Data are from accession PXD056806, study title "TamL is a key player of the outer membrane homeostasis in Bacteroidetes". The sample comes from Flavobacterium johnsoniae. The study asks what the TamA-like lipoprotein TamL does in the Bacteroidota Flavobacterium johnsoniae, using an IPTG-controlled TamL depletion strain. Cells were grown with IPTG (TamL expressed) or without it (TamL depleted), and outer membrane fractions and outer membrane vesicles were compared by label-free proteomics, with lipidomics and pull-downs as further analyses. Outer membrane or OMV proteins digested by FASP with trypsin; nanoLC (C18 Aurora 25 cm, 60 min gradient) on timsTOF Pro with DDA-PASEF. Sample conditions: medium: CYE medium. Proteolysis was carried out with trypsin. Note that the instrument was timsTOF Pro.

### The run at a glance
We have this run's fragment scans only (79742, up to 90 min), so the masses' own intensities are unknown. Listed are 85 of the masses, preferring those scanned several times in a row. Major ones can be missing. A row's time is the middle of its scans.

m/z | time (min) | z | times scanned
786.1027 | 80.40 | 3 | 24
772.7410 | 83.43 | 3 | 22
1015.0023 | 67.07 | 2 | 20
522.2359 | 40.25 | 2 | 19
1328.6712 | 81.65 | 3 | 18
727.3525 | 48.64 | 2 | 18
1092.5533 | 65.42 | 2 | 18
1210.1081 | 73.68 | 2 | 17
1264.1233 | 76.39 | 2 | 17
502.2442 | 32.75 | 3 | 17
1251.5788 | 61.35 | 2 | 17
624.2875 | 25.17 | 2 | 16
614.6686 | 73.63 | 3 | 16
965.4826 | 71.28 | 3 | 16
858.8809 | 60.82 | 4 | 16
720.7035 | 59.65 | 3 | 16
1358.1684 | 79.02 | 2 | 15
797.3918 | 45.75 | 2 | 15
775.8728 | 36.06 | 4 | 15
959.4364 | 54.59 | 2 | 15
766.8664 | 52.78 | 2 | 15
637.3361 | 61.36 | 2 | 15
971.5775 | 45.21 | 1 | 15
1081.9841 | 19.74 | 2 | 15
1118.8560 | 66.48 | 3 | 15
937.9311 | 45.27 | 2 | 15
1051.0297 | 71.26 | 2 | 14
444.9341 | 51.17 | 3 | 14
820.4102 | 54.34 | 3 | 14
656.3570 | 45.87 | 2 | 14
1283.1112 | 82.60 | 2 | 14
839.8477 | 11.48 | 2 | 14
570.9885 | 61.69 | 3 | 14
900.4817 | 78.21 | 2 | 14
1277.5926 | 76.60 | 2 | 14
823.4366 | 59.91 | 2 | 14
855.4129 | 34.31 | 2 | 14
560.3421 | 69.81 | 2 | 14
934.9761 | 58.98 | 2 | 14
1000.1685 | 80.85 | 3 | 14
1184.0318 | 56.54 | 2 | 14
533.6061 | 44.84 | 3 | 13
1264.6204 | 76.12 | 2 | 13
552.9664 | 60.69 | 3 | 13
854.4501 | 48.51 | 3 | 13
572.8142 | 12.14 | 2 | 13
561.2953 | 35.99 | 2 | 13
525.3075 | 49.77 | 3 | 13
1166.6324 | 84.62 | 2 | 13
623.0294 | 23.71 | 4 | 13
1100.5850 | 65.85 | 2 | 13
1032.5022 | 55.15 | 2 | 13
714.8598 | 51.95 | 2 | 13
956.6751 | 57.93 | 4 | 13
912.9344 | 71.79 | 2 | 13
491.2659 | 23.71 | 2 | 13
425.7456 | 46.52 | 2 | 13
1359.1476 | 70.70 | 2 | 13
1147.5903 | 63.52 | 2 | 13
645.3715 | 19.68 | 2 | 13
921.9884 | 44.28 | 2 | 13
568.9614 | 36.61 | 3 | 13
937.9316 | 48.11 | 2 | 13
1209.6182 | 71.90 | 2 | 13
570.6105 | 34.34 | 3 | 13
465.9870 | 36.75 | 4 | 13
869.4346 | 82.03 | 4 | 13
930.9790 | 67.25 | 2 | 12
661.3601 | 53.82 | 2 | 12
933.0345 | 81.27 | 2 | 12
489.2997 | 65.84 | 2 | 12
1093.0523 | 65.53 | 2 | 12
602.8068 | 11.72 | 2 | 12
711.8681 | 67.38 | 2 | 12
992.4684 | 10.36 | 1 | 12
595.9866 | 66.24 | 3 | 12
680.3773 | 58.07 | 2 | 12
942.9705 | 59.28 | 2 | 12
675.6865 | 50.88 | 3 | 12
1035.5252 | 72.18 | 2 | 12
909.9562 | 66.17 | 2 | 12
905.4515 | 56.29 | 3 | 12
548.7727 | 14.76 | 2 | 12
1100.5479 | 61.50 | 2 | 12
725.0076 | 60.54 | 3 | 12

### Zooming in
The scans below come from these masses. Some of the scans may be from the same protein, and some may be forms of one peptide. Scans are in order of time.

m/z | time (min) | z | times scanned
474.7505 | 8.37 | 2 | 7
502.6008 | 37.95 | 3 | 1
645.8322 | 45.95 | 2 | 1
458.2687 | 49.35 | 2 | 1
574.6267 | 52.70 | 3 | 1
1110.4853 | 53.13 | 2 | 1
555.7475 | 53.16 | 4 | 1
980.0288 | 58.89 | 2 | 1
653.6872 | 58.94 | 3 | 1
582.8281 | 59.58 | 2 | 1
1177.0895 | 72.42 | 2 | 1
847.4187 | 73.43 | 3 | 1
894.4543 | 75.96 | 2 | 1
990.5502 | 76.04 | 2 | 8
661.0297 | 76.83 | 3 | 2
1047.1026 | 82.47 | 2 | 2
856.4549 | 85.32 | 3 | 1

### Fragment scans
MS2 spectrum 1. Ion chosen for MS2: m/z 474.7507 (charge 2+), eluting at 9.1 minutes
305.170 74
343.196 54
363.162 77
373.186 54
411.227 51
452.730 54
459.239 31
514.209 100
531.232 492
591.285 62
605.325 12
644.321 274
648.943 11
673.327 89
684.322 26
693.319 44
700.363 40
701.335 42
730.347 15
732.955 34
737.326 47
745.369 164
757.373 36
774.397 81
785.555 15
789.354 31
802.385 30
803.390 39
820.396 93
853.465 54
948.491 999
Match: none found

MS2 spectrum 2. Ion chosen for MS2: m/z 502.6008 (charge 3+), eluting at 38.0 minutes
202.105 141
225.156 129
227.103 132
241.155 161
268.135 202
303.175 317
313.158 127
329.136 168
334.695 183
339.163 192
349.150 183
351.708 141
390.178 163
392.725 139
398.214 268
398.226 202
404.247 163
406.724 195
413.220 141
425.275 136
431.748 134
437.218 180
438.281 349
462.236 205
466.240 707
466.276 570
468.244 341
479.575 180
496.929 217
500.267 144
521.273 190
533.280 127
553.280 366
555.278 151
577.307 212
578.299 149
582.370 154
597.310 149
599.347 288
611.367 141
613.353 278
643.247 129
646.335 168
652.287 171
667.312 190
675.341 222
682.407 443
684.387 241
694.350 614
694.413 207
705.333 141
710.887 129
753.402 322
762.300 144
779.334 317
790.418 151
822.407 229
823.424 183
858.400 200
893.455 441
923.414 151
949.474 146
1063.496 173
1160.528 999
Match: SKLHFAQLDYQR (0.99)
Source protein: Membrane fusion protein, cobalt-zinc-cadmium efflux system (SAMN05444388_1254, A0A1M6Y228)
Assigned peaks:
y2	303.175
y5-NH3 2+	339.163
b7-NH3 2+	398.214
b7 2+	406.724
a4	438.281
y3	466.240
b4	466.276
precursor-NH3 3+	496.929
b5	613.353
b6	684.387
y5	694.350
y6	822.407
y7	893.455

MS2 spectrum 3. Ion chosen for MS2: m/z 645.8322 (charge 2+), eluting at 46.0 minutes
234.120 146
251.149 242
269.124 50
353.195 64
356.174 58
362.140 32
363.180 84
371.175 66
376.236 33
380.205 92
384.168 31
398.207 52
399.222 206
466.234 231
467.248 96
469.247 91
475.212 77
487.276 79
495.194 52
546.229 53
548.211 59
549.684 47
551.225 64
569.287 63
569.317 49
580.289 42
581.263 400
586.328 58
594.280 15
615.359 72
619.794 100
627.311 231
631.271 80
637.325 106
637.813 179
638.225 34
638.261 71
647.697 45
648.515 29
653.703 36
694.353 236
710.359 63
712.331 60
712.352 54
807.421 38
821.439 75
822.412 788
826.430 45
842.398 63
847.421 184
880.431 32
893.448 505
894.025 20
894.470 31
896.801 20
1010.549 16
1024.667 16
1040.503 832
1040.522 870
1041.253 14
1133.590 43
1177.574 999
Against scan 2, this peptide measures about 215.13 Da lighter. The peaks in common include that scan's y3, y5, y6 and y7. Moved by the same mass: that scan's b4 to 251.149 (b2 here), b6 to 469.247 (b4 here).
Match: LHFAQLDYQR (0.99)
Source protein: Membrane fusion protein, cobalt-zinc-cadmium efflux system (SAMN05444388_1254, A0A1M6Y228)
Assigned peaks:
b2	251.149
HFA internal	356.174
b3-H2O	380.205
y3	466.234
b4	469.247
b5-NH3	580.289
y4	581.263
precursor-NH3 2+	637.325
y5	694.353
b7-H2O	807.421
y6	822.412
y7	893.448
y8	1040.522
y9	1177.574

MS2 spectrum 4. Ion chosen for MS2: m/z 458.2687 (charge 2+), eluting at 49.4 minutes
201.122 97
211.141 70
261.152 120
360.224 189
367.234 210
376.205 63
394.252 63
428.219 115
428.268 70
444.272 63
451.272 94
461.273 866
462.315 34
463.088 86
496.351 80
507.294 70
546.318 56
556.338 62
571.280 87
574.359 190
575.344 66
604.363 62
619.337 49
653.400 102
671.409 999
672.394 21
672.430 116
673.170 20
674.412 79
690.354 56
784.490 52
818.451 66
Match: MLPITVGGK (0.99)
Source protein: Membrane fusion protein, cobalt-zinc-cadmium efflux system (SAMN05444388_1254, A0A1M6Y228)
Assigned peaks:
TV internal	201.122
y3	261.152
y4	360.224
y5	461.273
y6-H2O	556.338
y6	574.359
y7-H2O	653.400
y7	671.409
y8	784.490

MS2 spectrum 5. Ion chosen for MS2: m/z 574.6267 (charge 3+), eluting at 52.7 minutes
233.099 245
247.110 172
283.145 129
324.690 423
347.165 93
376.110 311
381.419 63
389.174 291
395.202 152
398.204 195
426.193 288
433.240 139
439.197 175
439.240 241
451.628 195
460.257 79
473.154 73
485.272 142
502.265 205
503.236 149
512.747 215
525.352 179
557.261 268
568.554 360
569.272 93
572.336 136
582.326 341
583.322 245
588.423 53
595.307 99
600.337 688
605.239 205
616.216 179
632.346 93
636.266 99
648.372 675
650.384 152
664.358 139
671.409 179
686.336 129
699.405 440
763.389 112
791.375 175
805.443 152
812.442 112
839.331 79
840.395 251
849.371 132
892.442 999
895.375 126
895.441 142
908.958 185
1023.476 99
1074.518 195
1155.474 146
Match: KGETIAVMEDPQYIK (0.90)
Source protein: Membrane fusion protein, cobalt-zinc-cadmium efflux system (SAMN05444388_1254, A0A1M6Y228)
Assigned peaks:
y5 2+	324.690
b4-H2O	398.204
PQYI internal	502.265
y8-H2O 2+	503.236
b6-H2O	582.326
b6	600.337
y5	648.372
a7	671.409
b7	699.405
b8-H2O	812.442
y7	892.442
y8	1023.476
b10	1074.518

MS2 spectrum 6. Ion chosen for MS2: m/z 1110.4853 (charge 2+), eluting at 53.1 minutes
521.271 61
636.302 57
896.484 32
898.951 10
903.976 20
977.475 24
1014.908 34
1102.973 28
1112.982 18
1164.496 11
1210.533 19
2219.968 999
Match: DISSDGISEVHC[Carbamidomethyl]HFDPYNK (0.60)
Source protein: Membrane fusion protein, cobalt-zinc-cadmium efflux system (SAMN05444388_1254, A0A1M6Y228), if the peptide is right
Assigned peaks:
y4	521.271
y5	636.302
precursor	2219.968

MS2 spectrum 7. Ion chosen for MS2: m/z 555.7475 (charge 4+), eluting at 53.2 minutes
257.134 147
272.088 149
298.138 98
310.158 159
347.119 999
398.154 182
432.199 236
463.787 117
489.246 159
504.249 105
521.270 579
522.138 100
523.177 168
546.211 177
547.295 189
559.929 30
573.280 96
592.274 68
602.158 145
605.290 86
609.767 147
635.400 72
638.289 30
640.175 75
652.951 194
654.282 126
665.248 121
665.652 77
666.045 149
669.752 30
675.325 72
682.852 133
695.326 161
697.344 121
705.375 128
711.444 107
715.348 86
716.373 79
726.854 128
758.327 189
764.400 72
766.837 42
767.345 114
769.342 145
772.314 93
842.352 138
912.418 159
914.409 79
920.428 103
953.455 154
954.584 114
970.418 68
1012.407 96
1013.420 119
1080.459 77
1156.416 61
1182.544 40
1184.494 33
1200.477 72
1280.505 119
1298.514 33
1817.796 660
Match: DISSDGISEVHC[Carbamidomethyl]HFDPYNK (0.90)
Source protein: Membrane fusion protein, cobalt-zinc-cadmium efflux system (SAMN05444388_1254, A0A1M6Y228)
Assigned peaks:
b3-H2O	298.138
SSDG internal	347.119
y4-NH3	504.249
y4	521.270
y12-NH3 2+	758.327
y12 2+	766.837
y7	920.428
y8	1080.459
y15	1817.796

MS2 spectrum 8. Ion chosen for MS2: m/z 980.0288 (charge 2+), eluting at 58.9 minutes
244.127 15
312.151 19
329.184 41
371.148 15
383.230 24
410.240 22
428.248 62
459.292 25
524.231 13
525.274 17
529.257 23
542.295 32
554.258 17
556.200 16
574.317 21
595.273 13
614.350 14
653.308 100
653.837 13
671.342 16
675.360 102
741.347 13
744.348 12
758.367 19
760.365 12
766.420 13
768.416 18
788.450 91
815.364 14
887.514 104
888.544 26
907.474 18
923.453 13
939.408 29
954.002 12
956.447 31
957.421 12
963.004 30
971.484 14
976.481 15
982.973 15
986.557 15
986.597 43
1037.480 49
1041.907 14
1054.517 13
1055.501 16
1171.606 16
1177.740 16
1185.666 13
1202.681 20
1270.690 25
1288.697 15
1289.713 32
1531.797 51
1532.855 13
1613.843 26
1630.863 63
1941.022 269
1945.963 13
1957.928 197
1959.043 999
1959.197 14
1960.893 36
Match: QTVVNESNTVVLTDAQLK (0.99)
Source protein: Membrane fusion protein, cobalt-zinc-cadmium efflux system (SAMN05444388_1254, A0A1M6Y228)
Assigned peaks:
b3-NH3	312.151
b3	329.184
b4-H2O	410.240
b4	428.248
y4	459.292
b5-NH3	525.274
b5	542.295
y5	574.317
b6	671.342
y6	675.360
b7-NH3	741.347
b7	758.367
y7	788.450
y8	887.514
y17-NH3 2+	907.474
b9-NH3	956.447
y9	986.597
b10-H2O	1054.517
b10-NH3	1055.501
b11	1171.606
y12-H2O	1270.690
y12	1288.697
y14	1531.797
y15-NH3	1613.843
y15	1630.863
precursor	1959.043

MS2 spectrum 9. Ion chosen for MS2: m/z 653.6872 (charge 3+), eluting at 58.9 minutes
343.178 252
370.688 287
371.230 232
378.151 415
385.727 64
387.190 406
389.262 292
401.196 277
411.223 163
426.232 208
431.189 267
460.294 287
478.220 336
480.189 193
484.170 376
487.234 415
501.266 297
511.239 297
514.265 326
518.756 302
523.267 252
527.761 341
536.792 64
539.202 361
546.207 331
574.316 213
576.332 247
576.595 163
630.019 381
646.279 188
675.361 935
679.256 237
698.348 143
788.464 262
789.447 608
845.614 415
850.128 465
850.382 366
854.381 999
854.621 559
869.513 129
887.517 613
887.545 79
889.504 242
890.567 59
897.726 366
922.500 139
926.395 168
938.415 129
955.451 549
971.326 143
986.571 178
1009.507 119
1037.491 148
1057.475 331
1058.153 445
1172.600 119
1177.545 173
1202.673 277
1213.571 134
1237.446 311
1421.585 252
The same neutral mass as scan 8, in a different charge state and at about the same time. The peaks in common include that scan's y5, y6, y7 and y8.
Match: QTVVNESNTVVLTDAQLK (0.90)
Source protein: Membrane fusion protein, cobalt-zinc-cadmium efflux system (SAMN05444388_1254, A0A1M6Y228)
Assigned peaks:
y3-NH3	371.230
y7-H2O 2+	385.727
b4-NH3	411.223
y5	574.316
y6	675.361
y7	788.464
b8-H2O	854.381
y8-H2O	869.513
y8	887.517
b9-H2O	955.451
y9	986.571

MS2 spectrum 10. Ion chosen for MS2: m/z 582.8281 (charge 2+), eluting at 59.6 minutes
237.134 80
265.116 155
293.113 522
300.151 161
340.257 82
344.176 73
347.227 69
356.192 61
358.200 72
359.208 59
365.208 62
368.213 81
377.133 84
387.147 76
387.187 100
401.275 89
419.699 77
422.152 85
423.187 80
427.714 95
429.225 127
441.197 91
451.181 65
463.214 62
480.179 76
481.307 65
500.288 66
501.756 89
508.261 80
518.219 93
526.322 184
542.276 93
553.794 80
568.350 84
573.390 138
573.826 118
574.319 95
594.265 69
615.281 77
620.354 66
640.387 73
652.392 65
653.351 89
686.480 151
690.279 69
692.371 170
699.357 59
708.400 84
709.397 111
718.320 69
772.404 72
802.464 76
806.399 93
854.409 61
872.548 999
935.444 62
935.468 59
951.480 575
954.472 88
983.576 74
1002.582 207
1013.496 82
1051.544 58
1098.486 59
Match: YEGEIILISK (0.90)
Source protein: Membrane fusion protein, cobalt-zinc-cadmium efflux system (SAMN05444388_1254, A0A1M6Y228)
Assigned peaks:
a2	265.116
b2	293.113
IIL internal	340.257
y3	347.227
y5	573.390
precursor-H2O 2+	573.826
precursor-NH3 2+	574.319
y6	686.480
y8	872.548
y9-H2O	983.576

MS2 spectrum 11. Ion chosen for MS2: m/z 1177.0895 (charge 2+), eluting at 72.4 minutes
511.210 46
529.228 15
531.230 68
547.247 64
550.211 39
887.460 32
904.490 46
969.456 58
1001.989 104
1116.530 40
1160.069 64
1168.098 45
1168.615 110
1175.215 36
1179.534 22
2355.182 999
Match: ENGFVQIVNDADFTDKNIVSK (0.60)
Source protein: Membrane fusion protein, cobalt-zinc-cadmium efflux system (SAMN05444388_1254, A0A1M6Y228), if the peptide is right
Assigned peaks:
b5	547.247
b8	887.460
b18-H2O 2+	1001.989
b10	1116.530
precursor-H2O 2+	1168.098

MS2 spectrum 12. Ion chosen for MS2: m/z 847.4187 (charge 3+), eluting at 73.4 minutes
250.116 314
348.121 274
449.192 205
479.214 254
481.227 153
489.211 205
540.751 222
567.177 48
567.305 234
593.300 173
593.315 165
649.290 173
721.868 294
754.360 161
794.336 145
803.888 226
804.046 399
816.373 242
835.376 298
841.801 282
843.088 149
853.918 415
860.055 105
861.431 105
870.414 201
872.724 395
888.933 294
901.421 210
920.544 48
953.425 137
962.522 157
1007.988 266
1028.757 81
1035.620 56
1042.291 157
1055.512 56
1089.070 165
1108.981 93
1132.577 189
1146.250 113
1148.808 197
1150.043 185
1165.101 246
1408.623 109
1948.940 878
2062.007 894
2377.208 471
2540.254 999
Match: YSDLINQTYYFPQEEFKLNK (0.90)
Source protein: Arginine decarboxylase (SAMN05444388_11542, A0A1M6TK70)
Assigned peaks:
b3-H2O	348.121
b4	479.214
y11 2+	721.868
b7-H2O	816.373
y13 2+	853.918
b11	1408.623
y15	1948.940
y16	2062.007
y19	2377.208

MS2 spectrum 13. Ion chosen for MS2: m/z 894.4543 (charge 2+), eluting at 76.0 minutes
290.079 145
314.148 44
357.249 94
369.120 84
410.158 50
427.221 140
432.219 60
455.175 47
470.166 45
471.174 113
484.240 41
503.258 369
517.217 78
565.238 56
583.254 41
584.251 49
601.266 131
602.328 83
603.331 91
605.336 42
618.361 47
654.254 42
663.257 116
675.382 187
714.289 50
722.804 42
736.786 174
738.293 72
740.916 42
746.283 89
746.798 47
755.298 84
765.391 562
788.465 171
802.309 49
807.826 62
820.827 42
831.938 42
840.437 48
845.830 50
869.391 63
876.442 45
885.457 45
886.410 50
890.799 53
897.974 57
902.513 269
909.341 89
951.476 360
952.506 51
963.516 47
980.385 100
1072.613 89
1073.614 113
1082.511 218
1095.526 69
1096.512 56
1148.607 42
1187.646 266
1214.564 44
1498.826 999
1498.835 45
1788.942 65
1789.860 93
Match: EC[Carbamidomethyl]PTLDGLNIGGGFPIK (0.99)
Source protein: Arginine decarboxylase (SAMN05444388_11542, A0A1M6TK70)
Assigned peaks:
b2	290.079
y3	357.249
b3-H2O	369.120
PTLD internal	427.221
b4-H2O	470.166
PTLDG internal	484.240
b5-H2O	583.254
b5	601.266
y6	618.361
y7	675.382
y15-H2O 2+	740.916
b7-H2O	755.298
y8	788.465
precursor-H2O 2+	885.457
b8	886.410
y9	902.513
y11	1072.613
y11 M+1	1073.614
b10-H2O	1095.526
b10-NH3	1096.512
y12	1187.646
y15	1498.826

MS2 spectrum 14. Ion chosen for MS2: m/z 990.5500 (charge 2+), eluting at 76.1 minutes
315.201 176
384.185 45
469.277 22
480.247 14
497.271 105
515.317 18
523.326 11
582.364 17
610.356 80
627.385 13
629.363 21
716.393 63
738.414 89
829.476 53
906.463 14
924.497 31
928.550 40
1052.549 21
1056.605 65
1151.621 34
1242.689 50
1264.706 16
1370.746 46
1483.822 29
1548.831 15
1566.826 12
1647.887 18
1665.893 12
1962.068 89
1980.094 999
Match: SPAQILQWQVLSNTVPAK (0.99)
Source protein: Kappa-casein (CSN3, P02668, Bos taurus), a common contaminant
Assigned peaks:
y3	315.201
b4	384.185
a5	469.277
b5-NH3	480.247
b5	497.271
y5	515.317
PAQIL internal	523.326
a6	582.364
b6	610.356
y6	629.363
y7	716.393
b7	738.414
y8	829.476
b8	924.497
y9	928.550
b9	1052.549
y10	1056.605
b10	1151.621
y11	1242.689
b11	1264.706
y12	1370.746
y13	1483.822
b14-H2O	1548.831
b14	1566.826
b15-H2O	1647.887
b15	1665.893
precursor	1980.094

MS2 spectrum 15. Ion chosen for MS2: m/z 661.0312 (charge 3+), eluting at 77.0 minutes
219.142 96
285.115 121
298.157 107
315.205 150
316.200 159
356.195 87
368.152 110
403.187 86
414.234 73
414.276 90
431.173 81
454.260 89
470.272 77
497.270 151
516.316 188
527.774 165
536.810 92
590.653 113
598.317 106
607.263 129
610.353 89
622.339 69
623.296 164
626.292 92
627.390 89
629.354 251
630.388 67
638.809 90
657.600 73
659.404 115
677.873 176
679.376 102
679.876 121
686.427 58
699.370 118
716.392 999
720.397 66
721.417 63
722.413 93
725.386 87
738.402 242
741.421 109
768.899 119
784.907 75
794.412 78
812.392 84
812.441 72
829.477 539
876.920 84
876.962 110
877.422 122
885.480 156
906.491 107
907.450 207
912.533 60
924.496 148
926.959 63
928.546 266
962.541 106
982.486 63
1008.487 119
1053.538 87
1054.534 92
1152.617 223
Relative to scan 14, the neutral mass is about 0.99 Da heavier. Recurring here: that scan's b6, b7, b8, y3, y6, y7, y8 and y9. Shifted by that mass: scan 14's b9 to 1053.538, b10 to 1152.617.
Match: SPAQILQWQ[Deamidated]VLSNTVPAK (0.95)
Source protein: Kappa-casein (CSN3, P02668, Bos taurus), a common contaminant
Assigned peaks:
y3	315.205
VLSN internal	414.234
y4	414.276
b5	497.270
b6	610.353
y11 2+	622.339
y6	629.354
y7-NH3	699.370
y7	716.392
b7-H2O	720.397
b7	738.402
y8-NH3	812.441
y8	829.477
b8-H2O	906.491
b8-NH3	907.450
b8	924.496
y9	928.546
b9	1053.538
b9 M+1	1054.534
b10	1152.617

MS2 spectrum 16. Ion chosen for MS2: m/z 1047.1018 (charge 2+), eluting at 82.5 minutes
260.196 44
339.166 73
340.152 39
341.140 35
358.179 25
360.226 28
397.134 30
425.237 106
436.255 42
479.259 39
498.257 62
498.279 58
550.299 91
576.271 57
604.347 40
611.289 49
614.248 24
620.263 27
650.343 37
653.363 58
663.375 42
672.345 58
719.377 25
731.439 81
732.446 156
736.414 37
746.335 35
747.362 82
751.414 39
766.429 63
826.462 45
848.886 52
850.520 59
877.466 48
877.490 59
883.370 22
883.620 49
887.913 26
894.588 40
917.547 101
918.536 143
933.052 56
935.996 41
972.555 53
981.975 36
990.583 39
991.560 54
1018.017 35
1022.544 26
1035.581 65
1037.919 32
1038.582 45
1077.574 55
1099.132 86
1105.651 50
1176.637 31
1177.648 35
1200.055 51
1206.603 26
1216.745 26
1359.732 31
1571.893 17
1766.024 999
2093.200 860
Match: IDVPPQNLISVSVPLGGFLK (0.99)
Source protein: Membrane fusion protein, cobalt-zinc-cadmium efflux system (SAMN05444388_1254, A0A1M6Y228)
Assigned peaks:
y2	260.196
b4	425.237
PPQNL internal	550.299
b6	650.343
PPQNLI internal	663.375
y7	731.439
b7-NH3	747.362
y16-NH3 2+	826.462
b8	877.466
y9	917.547
y18 2+	933.052
b9-H2O	972.555
precursor-NH3 2+	1038.582
b10	1077.574
b11	1176.637
b11 M+1	1177.648
y12	1216.745
y15	1571.893
y17	1766.024
precursor	2093.200

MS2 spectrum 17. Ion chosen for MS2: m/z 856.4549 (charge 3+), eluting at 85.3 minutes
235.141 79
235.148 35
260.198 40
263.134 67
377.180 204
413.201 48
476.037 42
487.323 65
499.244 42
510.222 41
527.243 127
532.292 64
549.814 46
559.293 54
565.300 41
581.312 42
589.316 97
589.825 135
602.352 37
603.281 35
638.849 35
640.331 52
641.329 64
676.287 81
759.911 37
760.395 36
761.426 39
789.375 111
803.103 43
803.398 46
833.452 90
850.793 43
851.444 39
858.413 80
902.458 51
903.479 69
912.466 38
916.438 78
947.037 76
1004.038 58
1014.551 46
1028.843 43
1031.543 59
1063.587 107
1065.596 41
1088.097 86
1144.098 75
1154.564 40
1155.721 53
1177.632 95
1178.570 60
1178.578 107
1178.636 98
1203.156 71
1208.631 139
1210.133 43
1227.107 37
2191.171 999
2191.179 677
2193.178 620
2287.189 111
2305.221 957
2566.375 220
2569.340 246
Match: YVNPSDILFELVNPNDLHLNLK (0.99)
Source protein: Membrane fusion protein, cobalt-zinc-cadmium efflux system (SAMN05444388_1254, A0A1M6Y228)
Assigned peaks:
a2	235.141
y2	260.198
b3	377.180
PSDI internal	413.201
y4	487.323
y9 2+	532.292
y10 2+	589.316
y11 2+	638.849
b6	676.287
y13 2+	759.911
b7	789.375
y14 2+	833.452
precursor-NH3 3+	850.793
b8	902.458
y17 2+	1004.038
y9	1063.587
y20-H2O 2+	1144.098
b20 2+	1154.564
y10	1177.632
b10	1178.570
y10 M+1	1178.636
y19	2191.179
y20-H2O	2287.189
y20	2305.221

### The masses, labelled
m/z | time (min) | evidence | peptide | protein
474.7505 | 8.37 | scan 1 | unlabelled | -
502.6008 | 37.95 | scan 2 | SKLHFAQLDYQR | Membrane fusion protein, cobalt-zinc-cadmium efflux system (A0A1M6Y228)
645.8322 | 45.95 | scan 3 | LHFAQLDYQR | Membrane fusion protein, cobalt-zinc-cadmium efflux system (A0A1M6Y228)
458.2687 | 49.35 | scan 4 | MLPITVGGK | Membrane fusion protein, cobalt-zinc-cadmium efflux system (A0A1M6Y228)
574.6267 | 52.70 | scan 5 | KGETIAVMEDPQYIK | Membrane fusion protein, cobalt-zinc-cadmium efflux system (A0A1M6Y228)
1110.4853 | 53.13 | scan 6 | DISSDGISEVHC[Carbamidomethyl]HFDPYNK (uncertain) | Membrane fusion protein, cobalt-zinc-cadmium efflux system (A0A1M6Y228), if the peptide is right
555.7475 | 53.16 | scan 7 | DISSDGISEVHC[Carbamidomethyl]HFDPYNK | Membrane fusion protein, cobalt-zinc-cadmium efflux system (A0A1M6Y228)
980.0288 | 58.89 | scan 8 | QTVVNESNTVVLTDAQLK | Membrane fusion protein, cobalt-zinc-cadmium efflux system (A0A1M6Y228)
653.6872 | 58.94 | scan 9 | QTVVNESNTVVLTDAQLK | Membrane fusion protein, cobalt-zinc-cadmium efflux system (A0A1M6Y228)
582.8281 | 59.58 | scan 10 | YEGEIILISK | Membrane fusion protein, cobalt-zinc-cadmium efflux system (A0A1M6Y228)
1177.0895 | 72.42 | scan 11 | ENGFVQIVNDADFTDKNIVSK (uncertain) | Membrane fusion protein, cobalt-zinc-cadmium efflux system (A0A1M6Y228), if the peptide is right
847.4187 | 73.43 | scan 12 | YSDLINQTYYFPQEEFKLNK | Arginine decarboxylase (A0A1M6TK70)
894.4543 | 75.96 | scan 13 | EC[Carbamidomethyl]PTLDGLNIGGGFPIK | Arginine decarboxylase (A0A1M6TK70)
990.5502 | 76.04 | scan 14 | SPAQILQWQVLSNTVPAK | CSN3 of Bos taurus, a contaminant
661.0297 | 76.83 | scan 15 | SPAQILQWQ[Deamidated]VLSNTVPAK | CSN3 of Bos taurus, a contaminant
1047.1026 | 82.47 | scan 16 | IDVPPQNLISVSVPLGGFLK | Membrane fusion protein, cobalt-zinc-cadmium efflux system (A0A1M6Y228)
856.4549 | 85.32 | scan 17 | YVNPSDILFELVNPNDLHLNLK | Membrane fusion protein, cobalt-zinc-cadmium efflux system (A0A1M6Y228)

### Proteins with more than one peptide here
- Scans 2, 3, 4, 5, 7, 8, 9, 10, 16 and 17: 9 peptides of Membrane fusion protein, cobalt-zinc-cadmium efflux system (SAMN05444388_1254, A0A1M6Y228). These scans cover residues 39-56, 80-99, 111-125, 135-146, 221-242, 269-297 and 344-352 of its 389 residues. Scans 6 and 11 may belong here too.
- Scans 12 and 13: 2 peptides of Arginine decarboxylase (SAMN05444388_11542, A0A1M6TK70). These scans cover residues 5-24 and 252-268 of its 467 residues.